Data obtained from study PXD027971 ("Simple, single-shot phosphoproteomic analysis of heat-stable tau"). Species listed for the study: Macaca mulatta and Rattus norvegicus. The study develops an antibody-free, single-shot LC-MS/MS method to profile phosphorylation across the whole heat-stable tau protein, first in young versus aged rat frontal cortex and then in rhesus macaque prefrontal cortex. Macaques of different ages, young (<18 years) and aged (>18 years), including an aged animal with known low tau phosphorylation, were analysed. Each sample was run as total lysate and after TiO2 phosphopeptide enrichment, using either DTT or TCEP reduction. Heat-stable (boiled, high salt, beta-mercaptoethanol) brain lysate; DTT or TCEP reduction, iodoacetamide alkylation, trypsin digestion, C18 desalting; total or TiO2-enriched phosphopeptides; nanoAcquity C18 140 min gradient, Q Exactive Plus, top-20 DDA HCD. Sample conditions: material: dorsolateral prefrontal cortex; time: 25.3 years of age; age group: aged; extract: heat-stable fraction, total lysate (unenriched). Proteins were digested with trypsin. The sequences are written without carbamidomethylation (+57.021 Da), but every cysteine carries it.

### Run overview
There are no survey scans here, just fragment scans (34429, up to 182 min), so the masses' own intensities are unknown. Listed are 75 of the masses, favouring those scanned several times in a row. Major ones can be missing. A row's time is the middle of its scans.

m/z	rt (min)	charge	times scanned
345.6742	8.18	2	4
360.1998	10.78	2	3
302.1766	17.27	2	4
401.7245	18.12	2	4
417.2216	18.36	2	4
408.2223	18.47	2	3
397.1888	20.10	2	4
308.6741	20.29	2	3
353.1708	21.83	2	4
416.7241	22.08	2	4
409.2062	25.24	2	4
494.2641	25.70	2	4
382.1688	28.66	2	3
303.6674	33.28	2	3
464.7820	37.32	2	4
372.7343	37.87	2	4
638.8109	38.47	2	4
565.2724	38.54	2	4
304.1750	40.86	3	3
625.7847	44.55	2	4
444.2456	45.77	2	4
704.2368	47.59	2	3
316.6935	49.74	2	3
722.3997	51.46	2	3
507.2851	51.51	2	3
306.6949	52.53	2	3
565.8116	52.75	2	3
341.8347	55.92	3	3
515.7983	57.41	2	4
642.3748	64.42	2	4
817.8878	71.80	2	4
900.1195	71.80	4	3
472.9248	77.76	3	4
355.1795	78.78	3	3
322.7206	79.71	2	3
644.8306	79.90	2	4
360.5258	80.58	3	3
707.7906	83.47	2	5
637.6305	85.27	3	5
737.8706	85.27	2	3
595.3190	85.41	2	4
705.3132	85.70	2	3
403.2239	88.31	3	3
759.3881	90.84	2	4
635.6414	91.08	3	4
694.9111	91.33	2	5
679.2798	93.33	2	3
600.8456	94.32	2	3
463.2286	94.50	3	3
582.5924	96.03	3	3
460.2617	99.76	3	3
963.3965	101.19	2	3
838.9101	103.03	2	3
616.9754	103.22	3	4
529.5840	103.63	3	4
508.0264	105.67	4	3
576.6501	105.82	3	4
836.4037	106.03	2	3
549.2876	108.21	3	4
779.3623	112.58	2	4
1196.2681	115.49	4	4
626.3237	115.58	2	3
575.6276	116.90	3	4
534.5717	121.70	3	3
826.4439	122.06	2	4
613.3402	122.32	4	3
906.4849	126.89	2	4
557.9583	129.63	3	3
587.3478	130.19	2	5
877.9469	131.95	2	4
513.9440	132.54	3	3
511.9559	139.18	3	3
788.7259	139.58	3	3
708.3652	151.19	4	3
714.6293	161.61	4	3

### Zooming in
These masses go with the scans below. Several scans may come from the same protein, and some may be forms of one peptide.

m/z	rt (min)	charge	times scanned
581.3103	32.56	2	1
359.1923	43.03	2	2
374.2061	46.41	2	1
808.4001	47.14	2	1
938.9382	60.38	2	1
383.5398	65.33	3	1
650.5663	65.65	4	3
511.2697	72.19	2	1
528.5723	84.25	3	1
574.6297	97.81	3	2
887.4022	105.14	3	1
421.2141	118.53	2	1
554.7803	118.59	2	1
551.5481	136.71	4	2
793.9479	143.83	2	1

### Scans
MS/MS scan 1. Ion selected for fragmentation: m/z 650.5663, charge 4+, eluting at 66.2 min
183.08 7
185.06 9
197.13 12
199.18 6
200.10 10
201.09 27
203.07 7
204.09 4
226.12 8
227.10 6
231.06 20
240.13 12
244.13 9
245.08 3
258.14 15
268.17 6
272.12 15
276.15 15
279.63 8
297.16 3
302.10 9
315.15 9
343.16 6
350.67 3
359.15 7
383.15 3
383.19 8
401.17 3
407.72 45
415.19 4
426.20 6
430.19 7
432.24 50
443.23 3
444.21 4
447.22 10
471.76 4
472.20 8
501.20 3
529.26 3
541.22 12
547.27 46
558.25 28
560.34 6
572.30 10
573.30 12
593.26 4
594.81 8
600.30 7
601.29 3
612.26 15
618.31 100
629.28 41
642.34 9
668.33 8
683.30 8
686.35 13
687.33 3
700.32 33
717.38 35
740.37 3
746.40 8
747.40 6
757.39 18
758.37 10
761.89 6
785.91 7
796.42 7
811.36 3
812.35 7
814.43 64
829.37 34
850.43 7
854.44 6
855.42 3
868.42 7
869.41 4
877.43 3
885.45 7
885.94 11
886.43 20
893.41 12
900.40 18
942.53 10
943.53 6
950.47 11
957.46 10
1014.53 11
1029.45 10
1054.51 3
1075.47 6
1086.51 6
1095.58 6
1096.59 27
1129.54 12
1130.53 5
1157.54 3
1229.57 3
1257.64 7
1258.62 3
Interpretation: no peptide assigned

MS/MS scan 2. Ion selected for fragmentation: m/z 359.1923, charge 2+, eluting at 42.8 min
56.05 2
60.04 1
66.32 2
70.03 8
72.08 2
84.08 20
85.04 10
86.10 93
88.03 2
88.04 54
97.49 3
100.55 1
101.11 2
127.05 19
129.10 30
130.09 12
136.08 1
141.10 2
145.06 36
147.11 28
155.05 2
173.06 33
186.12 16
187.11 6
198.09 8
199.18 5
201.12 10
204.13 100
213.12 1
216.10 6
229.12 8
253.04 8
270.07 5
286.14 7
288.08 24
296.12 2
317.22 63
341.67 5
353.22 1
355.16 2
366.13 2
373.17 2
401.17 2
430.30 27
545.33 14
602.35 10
Interpretation: DGDILGK (prob. 99%)
From: 10 kDa heat shock protein, mitochondrial (EGK_03243, A0A8J8Y758)
Marked peaks: y1 +K 147.11 | y2 +G 204.13 | y3 +L 317.22 | y4 +I 430.30 | y5 +D 545.33 | y6 +G 602.35 | b2 +DG 173.06 | b3 +D 288.08 | b4 +I 401.17 | y1-H2O 129.10 | y1-NH3 130.09 | y2-H2O 186.12 | y2-NH3 187.11 | b2-H2O 155.05 | b3-H2O 270.07 | a1 88.04 | a2 145.06 | a4 373.17 | int DI-CO 201.12 | int DI 229.12 | int GDI 286.14 | K-NH3 immonium 84.08 | L/I immonium 86.10 | K immonium 101.11

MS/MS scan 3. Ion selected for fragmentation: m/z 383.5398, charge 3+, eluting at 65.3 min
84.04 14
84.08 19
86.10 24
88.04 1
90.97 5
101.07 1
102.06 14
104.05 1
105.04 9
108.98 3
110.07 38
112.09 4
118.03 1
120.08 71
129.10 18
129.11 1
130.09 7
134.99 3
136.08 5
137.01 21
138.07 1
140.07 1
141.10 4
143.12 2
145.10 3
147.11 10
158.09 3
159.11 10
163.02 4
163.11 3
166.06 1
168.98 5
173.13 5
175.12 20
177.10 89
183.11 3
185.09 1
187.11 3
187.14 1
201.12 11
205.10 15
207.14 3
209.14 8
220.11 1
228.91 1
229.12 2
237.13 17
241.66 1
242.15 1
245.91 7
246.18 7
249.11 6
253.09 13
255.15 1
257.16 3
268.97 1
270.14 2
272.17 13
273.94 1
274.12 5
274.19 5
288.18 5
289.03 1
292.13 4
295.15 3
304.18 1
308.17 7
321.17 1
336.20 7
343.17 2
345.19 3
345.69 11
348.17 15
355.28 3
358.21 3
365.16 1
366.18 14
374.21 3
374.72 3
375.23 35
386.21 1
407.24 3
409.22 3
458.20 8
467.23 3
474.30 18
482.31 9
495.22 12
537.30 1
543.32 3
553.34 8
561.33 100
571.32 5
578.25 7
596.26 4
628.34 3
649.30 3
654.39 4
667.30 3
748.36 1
Interpretation: HDLETAVHVK (prob. 99%)
From: CAP-Gly domain containing linker protein 2 (CLIP2, I2CUS1)
Marked peaks: y1 +K 147.11 | y2 +V 246.18 | y4 +VH 482.31 | y4^2 241.66 | y5 +A 553.34 | y6 +T 654.39 | b2 +HD 253.09 | b3 +L 366.18 | b4 +E 495.22 | b5 +T 596.26 | b6 +A 667.30 | y1-H2O 129.10 | y1-NH3 130.09 | b3-H2O 348.17 | b5-H2O 578.25 | b6-H2O 649.30 | b7-H2O 748.36 | a4 467.23 | int AVH 308.17 | int VHV 336.20 | int AVHV 407.24 | int TAVH 409.22 | E-H2O immonium 84.04 | K-NH3 immonium 84.08 | L/I immonium 86.10 | D immonium 88.04 | E immonium 102.06 | H immonium 110.07

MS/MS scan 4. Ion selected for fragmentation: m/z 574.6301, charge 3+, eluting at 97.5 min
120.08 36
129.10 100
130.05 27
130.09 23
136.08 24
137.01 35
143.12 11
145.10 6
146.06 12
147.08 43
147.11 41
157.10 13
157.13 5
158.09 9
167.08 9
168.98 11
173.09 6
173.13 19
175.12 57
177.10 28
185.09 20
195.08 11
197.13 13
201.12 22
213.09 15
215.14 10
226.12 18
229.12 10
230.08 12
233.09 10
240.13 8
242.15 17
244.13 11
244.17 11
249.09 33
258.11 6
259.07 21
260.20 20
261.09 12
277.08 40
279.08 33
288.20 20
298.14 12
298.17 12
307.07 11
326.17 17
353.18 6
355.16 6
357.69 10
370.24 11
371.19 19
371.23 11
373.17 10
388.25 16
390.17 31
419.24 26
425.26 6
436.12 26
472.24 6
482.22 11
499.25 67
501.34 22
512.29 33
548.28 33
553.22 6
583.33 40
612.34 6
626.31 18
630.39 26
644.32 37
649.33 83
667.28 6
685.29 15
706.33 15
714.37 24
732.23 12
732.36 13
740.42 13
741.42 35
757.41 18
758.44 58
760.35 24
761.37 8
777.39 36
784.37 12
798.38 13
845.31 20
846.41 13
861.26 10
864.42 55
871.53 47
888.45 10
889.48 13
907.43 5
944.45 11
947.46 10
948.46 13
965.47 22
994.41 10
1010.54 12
Interpretation: DKEVTALTSQTEMLR (prob. 99%)
From: CAP-Gly domain containing linker protein 2 (CLIP2, I2CUS1)
Marked peaks: y1 +R 175.12 | y2 +L 288.20 | y3 +M 419.24 | y4 +E 548.28 | y5 +T 649.33 | y6 +Q 777.39 | y7 +S 864.42 | y8 +T 965.47 | b2 +DK 244.13 | b3 +E 373.17 | b4 +V 472.24 | b6 +TA 644.32 | b7 +L 757.41 | y1-NH3 158.09 | y7-H2O 846.41 | y8-H2O 947.46 | b2-H2O 226.12 | b3-H2O 355.16 | b6-H2O 626.31
Probable second peptide in the scan: M(+15.99)ELQEIQLK (2+, m/z 574.31): y1 147.11 | y2 260.20 | b2 277.08 | y3 388.25 | b3 390.17 | y4 501.34 | y5 630.39 | y6 758.44 | b6 760.35 | y7 871.53

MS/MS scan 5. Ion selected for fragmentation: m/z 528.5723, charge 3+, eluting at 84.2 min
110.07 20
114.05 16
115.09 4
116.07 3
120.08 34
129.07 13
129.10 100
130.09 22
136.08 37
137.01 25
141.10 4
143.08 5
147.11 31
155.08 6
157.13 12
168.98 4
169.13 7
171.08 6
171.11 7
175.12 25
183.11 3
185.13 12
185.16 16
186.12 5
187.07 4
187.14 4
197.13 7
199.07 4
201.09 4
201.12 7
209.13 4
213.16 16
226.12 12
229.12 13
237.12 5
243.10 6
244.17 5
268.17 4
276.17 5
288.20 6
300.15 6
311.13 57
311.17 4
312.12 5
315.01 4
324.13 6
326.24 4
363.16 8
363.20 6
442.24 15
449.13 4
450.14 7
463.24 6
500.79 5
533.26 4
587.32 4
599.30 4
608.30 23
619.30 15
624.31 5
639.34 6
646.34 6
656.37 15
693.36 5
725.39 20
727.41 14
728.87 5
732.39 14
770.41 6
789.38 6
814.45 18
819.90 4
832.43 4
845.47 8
Interpretation: no confident match

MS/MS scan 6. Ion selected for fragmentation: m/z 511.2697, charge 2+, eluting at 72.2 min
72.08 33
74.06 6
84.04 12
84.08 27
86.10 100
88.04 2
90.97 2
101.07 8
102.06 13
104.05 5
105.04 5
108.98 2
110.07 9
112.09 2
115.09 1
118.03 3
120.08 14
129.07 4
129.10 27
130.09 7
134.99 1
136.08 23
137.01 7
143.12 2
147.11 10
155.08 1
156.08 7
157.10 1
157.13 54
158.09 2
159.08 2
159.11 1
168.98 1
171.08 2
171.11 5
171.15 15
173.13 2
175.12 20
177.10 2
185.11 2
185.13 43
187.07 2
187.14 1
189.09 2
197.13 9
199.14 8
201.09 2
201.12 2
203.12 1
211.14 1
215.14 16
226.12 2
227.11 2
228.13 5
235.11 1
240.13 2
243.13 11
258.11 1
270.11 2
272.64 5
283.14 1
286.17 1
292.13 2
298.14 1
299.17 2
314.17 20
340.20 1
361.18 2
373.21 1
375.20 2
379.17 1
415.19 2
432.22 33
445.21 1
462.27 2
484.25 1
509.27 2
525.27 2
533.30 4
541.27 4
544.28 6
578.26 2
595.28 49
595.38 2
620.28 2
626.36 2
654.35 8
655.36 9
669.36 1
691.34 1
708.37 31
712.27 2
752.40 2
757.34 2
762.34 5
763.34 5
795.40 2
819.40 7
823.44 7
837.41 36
Interpretation: ALEIYGAER (prob. 99%)
From: TSPY like 1 (TSPYL1, H9FZ82)
Marked peaks: y1 +R 175.12 | y3 +AE 375.20 | y4 +G 432.22 | y5 +Y 595.28 | y5^2 298.14 | y6 +I 708.37 | y7 +E 837.41 | b2 +AL 185.13 | b3 +E 314.17 | y1-NH3 158.09 | y4-NH3 415.19 | y5-NH3 578.26 | y6-NH3 691.34 | y7-H2O 819.40 | a2 157.13 | a3 286.17 | int GA-CO 101.07 | int GA 129.07 | int AE 201.09 | int LE-CO 215.14 | int LE 243.13 | int GAE 258.11 | int YGA 292.13 | E-H2O immonium 84.04 | L/I immonium 86.10 | E immonium 102.06 | R-NH3 immonium 112.09 | Y immonium 136.08
Probable second peptide in the scan: RPESALLGGSEAGER (3+, m/z 510.26): y3 361.18 | b5 541.27 | b6 654.35 | y8 762.34

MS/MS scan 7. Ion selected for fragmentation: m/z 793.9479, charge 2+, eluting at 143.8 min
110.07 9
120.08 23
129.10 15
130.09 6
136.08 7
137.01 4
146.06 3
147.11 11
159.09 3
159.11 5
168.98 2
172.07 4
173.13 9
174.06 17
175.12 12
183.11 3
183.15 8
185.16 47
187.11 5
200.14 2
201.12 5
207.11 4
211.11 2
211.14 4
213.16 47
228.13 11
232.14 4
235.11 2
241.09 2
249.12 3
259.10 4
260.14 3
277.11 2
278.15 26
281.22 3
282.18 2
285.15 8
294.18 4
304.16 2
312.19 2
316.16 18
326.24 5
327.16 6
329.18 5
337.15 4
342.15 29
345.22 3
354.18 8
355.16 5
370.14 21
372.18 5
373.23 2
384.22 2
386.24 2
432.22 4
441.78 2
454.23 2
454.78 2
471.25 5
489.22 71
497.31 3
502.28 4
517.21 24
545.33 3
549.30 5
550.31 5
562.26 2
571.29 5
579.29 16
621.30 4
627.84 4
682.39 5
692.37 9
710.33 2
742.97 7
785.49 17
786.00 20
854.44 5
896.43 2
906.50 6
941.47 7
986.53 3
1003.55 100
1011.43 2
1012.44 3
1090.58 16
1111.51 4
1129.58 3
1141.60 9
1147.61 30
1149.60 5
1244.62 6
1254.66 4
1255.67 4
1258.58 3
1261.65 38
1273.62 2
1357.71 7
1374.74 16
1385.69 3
Interpretation: LVINGSPITIFQER (prob. 99%)
From: Glyceraldehyde-3-phosphate dehydrogenase (GAPDH, I2CWU4)
Marked peaks: y1 +R 175.12 | y2 +E 304.16 | y3 +Q 432.22 | y4 +F 579.29 | y5 +I 692.37 | y7 +IT 906.50 | y8 +P 1003.55 | y8^2 502.28 | y9 +S 1090.58 | y10 +G 1147.61 | y11 +N 1261.65 | y12 +I 1374.74 | b2 +LV 213.16 | b3 +I 326.24 | b5 +NG 497.31 | y4-NH3 562.26 | y8-NH3 986.53 | y11-NH3 1244.62 | y12-NH3 1357.71 | a2 185.16 | int NG 172.07 | int PI-CO 183.15 | int IN-CO 200.14 | int PI 211.14 | int IN 228.13 | int NGS-H2O 241.09 | int NGS 259.10 | int ING 285.15 | int PIT-H2O 294.18 | int PIT 312.19 | int INGS 372.18 | int VING 384.22 | F immonium 120.08

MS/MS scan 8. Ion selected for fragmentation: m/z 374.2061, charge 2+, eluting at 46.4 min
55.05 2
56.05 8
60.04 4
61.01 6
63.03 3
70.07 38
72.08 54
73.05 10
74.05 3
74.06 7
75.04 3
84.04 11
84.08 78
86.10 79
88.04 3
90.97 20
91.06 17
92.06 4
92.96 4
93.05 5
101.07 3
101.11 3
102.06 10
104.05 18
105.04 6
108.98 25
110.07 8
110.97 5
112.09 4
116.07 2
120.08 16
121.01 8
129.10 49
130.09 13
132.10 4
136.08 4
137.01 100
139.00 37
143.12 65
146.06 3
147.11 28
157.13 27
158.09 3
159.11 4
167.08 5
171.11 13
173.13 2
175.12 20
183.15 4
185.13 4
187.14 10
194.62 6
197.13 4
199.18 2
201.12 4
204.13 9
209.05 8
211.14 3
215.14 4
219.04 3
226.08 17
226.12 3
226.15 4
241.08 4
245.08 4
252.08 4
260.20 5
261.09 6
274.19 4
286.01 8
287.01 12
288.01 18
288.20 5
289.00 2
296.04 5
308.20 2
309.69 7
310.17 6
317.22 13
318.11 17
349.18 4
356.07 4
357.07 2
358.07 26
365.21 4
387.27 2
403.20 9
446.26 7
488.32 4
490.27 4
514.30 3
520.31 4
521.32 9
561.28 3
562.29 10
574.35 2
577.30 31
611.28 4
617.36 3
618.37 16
Interpretation: AVMEGIK (prob. 99%)
From: CAP-Gly domain containing linker protein 2 (CLIP2, I2CUS1)
Marked peaks: y1 +K 147.11 | y2 +I 260.20 | y3 +G 317.22 | y4 +E 446.26 | y5 +M 577.30 | b2 +AV 171.11 | y1-H2O 129.10 | y1-NH3 130.09 | a2 143.12 | int MEG 318.11 | V immonium 72.08 | E-H2O immonium 84.04 | K-NH3 immonium 84.08 | L/I immonium 86.10 | K immonium 101.11 | E immonium 102.06 | M immonium 104.05

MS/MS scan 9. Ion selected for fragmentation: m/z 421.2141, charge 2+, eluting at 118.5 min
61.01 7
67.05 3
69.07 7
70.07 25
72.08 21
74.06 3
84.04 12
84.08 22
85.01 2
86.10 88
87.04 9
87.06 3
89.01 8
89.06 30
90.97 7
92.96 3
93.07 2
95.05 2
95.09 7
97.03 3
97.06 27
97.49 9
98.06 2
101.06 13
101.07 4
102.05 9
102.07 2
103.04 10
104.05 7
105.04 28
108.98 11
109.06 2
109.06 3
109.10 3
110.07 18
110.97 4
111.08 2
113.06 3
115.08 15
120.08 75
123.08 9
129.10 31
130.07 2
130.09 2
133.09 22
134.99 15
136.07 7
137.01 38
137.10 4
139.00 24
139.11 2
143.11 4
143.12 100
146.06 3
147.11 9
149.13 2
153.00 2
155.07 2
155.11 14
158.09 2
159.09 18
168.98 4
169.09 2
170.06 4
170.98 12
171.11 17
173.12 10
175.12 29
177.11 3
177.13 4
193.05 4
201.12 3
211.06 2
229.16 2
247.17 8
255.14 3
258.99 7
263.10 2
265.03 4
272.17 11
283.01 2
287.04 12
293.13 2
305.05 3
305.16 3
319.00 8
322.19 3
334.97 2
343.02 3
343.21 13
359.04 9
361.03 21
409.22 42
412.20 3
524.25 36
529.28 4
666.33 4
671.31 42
Interpretation: GLFDSFR (prob. 99%)
From: Biorientation of chromosomes in cell division 1 (BOD1, F6TDI5)
Marked peaks: y1 +R 175.12 | y2 +F 322.19 | y3 +S 409.22 | y4 +D 524.25 | y5 +F 671.31 | b2 +GL 171.11 | y1-NH3 158.09 | y2-NH3 305.16 | a2 143.12 | parent-H2O^2 412.20 | L/I immonium 86.10 | F immonium 120.08

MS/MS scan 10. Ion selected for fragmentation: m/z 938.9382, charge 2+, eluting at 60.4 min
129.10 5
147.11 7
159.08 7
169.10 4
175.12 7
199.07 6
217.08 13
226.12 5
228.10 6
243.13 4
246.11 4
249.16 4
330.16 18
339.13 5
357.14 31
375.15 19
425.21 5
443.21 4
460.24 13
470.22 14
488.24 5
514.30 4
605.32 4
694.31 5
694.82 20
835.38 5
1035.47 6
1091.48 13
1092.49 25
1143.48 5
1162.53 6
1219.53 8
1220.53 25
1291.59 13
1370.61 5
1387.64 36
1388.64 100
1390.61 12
Interpretation: SASELPAGAGAENDTEEVK at M+2 (prob. 99%)
From: TSPY like 1 (TSPYL1, H9FZ82)
Marked peaks: y1 +K 147.11 | y5 605.32 | y10 1091.48 | y11 +A 1162.53 | y12 +G 1219.53 | y14 +PA 1387.64 | y14^2 694.31 | b2 +SA 159.08 | b3 +S 246.11 | b4 +E 375.15 | b5 +L 488.24 | y1-H2O 129.10 | y14-NH3 1370.61 | b3-H2O 228.10 | b4-H2O 357.14 | b5-H2O 470.22 | a5 460.24 | int PAG 226.12 | int SEL 330.16 | y14^2 13C 694.82 | y10 13C 1092.49 | y12 13C 1220.53 | y14 13C 1388.64

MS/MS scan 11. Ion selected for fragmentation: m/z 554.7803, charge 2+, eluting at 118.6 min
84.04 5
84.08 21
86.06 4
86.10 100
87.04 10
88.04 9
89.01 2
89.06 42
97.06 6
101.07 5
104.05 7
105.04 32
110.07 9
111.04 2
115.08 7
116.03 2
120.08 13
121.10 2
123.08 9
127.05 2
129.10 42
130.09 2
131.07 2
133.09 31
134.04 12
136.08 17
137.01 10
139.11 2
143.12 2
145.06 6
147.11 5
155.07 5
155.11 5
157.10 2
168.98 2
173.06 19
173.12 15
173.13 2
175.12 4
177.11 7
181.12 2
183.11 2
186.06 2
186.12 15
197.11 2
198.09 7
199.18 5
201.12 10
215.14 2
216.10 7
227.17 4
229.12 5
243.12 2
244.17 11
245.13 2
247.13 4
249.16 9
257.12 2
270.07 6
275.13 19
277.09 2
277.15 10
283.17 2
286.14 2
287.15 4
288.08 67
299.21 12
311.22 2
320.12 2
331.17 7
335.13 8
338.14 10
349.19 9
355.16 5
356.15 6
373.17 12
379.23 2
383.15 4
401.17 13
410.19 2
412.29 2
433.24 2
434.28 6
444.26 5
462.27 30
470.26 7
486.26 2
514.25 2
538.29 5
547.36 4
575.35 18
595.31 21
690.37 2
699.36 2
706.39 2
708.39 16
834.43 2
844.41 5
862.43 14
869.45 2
Interpretation: DGDILGKYLD (prob. 50%); alternatively DGDILGKYID (prob. 50%)
The sequence fits with Ile and with Leu.
From: 10 kDa heat shock protein, mitochondrial (EGK_03243, A0A8J8Y758)
Marked peaks, assuming the first: y1 +D 134.04 | y2 +L 247.13 | y3 +Y 410.19 | y4 +K 538.29 | y5 +G 595.31 | y6 +L 708.39 | b2 +DG 173.06 | b3 +D 288.08 | b4 +I 401.17 | b5 +L 514.25 | b7 +GK 699.36 | b8 +Y 862.43 | y1-H2O 116.03 | y2-H2O 229.12 | y6-H2O 690.37 | b3-H2O 270.07 | b4-H2O 383.15 | b8-H2O 844.41 | a1 88.04 | a2 145.06 | a4 373.17 | a5 486.26 | a8 834.43 | int GDI 286.14 | int LGK 299.21 | int GKY 349.19 | int ILGK 412.29 | int LGKY 462.27 | K-NH3 immonium 84.08 | L/I immonium 86.10 | Y immonium 136.08

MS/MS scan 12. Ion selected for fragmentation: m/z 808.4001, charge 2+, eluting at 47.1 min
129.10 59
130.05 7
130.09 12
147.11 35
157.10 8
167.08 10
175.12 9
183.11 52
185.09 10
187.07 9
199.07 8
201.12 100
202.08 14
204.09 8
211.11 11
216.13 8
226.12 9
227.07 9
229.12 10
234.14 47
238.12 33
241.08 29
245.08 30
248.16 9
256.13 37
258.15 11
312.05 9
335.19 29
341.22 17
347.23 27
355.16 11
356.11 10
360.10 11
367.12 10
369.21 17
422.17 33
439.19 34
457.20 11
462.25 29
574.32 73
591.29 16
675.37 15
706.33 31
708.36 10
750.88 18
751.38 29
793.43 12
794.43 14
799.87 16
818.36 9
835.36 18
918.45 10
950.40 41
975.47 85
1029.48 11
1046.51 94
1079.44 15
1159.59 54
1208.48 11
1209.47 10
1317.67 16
Interpretation: SNPSAIAGNETPAASTK (prob. 99%)
From: a variant or close relative of Tight junction protein 2 (TJP2, A0A1D5QPT5)
Marked peaks: y1 +K 147.11 | y2 +T 248.16 | y3 +S 335.19 | y6 +PAA 574.32 | y7 +T 675.37 | y9 +NE 918.45 | y10 +G 975.47 | y11 +A 1046.51 | y12 +I 1159.59 | y14 +SA 1317.67 | b2 +SN 202.08 | b5 +PSA 457.20 | y1-H2O 129.10 | y1-NH3 130.09 | y11-NH3 1029.48 | b5-H2O 439.19 | int PSA-H2O 238.12 | int PSA 256.13 | int PSAI 369.21

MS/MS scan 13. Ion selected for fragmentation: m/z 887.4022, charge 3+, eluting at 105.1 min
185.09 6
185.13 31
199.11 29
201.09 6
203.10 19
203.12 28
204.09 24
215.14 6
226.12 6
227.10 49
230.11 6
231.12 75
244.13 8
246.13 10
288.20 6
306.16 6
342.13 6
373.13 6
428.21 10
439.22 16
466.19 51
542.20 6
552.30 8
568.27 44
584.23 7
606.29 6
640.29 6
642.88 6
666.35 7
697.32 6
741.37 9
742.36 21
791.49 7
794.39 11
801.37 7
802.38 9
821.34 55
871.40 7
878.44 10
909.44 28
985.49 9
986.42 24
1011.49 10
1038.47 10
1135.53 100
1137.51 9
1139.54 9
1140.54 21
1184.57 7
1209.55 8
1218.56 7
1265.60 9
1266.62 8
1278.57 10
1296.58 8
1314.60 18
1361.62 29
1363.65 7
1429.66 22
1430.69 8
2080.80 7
Interpretation: ALEPTTQWQEDPEPEDQNLYEK (prob. 90%)
From: NADH dehydrogenase [ubiquinone] 1 beta subcomplex subunit 11, mitochondrial (NDUFB11, A0A5F8A6L6)
Marked peaks: y3 +YEK 439.22 | y4 +L 552.30 | y5 +N 666.35 | y7 +DQ 909.44 | y8 +E 1038.47 | y9 +P 1135.53 | y9^2 568.27 | y11 +PE 1361.62 | b2 +AL 185.13 | b7 741.37 | b10 +WQE 1184.57 | int EDP 342.13 | int QED 373.13 | int PTTQ 428.21 | int PEDQNL 697.32

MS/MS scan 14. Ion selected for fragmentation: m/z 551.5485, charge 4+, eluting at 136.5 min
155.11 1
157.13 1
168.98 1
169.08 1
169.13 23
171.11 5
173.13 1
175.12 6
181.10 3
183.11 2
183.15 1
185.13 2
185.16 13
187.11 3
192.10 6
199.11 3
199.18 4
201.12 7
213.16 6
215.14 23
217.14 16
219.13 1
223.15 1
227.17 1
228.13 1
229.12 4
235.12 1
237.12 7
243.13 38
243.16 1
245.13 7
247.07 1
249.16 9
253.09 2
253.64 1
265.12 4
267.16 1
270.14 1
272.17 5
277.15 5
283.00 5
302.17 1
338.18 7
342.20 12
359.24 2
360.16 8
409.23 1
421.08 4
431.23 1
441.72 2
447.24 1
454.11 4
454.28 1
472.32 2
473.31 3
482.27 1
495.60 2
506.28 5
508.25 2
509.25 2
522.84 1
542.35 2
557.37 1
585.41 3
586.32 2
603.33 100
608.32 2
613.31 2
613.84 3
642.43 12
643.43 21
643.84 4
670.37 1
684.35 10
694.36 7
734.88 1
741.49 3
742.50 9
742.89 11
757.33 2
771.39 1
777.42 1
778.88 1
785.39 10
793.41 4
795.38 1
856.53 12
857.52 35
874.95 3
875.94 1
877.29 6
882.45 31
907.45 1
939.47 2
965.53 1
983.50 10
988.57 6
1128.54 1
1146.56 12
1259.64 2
Interpretation: IEVLYTPTAMIRPDPPHPR (prob. 99%)
From: Cell adhesion molecule 3 (CADM3, G7ME45)
Marked peaks: y1 +R 175.12 | y2 +P 272.17 | y3 +H 409.23 | y4 +P 506.28 | y4^2 253.64 | y5 +P 603.33 | y5^2 302.17 | y10^2 608.32 | y11^2 +A 643.84 | y12^2 +T 694.36 | y13^2 +P 742.89 | y13^3 495.60 | y14^2 +T 793.41 | y15^2 +Y 874.95 | b2 +IE 243.13 | b3 +V 342.20 | y4-NH3^2 245.13 | a2 215.14 | int PTA 270.14 | int IRPD 482.27 | int PTAMIR 670.37

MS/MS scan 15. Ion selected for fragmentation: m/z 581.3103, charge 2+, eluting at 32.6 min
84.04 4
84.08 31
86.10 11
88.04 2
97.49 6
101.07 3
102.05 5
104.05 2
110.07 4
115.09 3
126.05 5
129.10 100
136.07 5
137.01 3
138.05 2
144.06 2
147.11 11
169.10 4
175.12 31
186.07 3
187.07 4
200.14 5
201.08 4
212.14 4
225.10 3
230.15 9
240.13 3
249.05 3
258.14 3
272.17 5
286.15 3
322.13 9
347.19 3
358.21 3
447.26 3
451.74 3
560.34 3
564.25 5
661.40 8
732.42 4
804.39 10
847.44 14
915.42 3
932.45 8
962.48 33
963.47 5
Interpretation: unassigned

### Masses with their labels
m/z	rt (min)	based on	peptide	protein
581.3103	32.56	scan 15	no label	-
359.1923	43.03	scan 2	DGDILGK	10 kDa heat shock protein, mitochondrial (A0A8J8Y758)
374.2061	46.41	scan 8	AVMEGIK	CLIP2
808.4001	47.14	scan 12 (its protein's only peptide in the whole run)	SNPSAIAGNETPAASTK	a variant or close relative of TJP2 (rests on one peptide)
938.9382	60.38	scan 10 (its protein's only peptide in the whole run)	SASELPAGAGAENDTEEVK at M+2	TSPYL1 (rests on one peptide)
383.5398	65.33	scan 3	HDLETAVHVK	CLIP2
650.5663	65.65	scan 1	no label	-
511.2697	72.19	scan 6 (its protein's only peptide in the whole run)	ALEIYGAER	TSPYL1 (rests on one peptide)
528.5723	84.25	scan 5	no label	-
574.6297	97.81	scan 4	DKEVTALTSQTEMLR	CLIP2
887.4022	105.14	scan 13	ALEPTTQWQEDPEPEDQNLYEK	NDUFB11
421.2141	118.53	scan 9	GLFDSFR	BOD1
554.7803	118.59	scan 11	DGDILGKYLD (I or L uncertain)	10 kDa heat shock protein, mitochondrial (A0A8J8Y758)
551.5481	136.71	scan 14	IEVLYTPTAMIRPDPPHPR	CADM3
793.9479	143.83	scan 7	LVINGSPITIFQER	GAPDH

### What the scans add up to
- Scans 2 and 11: 2 peptides of 10 kDa heat shock protein, mitochondrial (EGK_03243, A0A8J8Y758). These scans cover residues 93-102 of its 102 residues.
- Scans 3, 4 and 8: 3 peptides of CAP-Gly domain containing linker protein 2 (CLIP2, I2CUS1). These scans cover residues 651-657, 671-680 and 836-850 of its 1046 residues.
- Scans 6 and 10: 2 peptides of TSPY like 1 (TSPYL1, H9FZ82). These scans cover residues 132-159 of its 441 residues.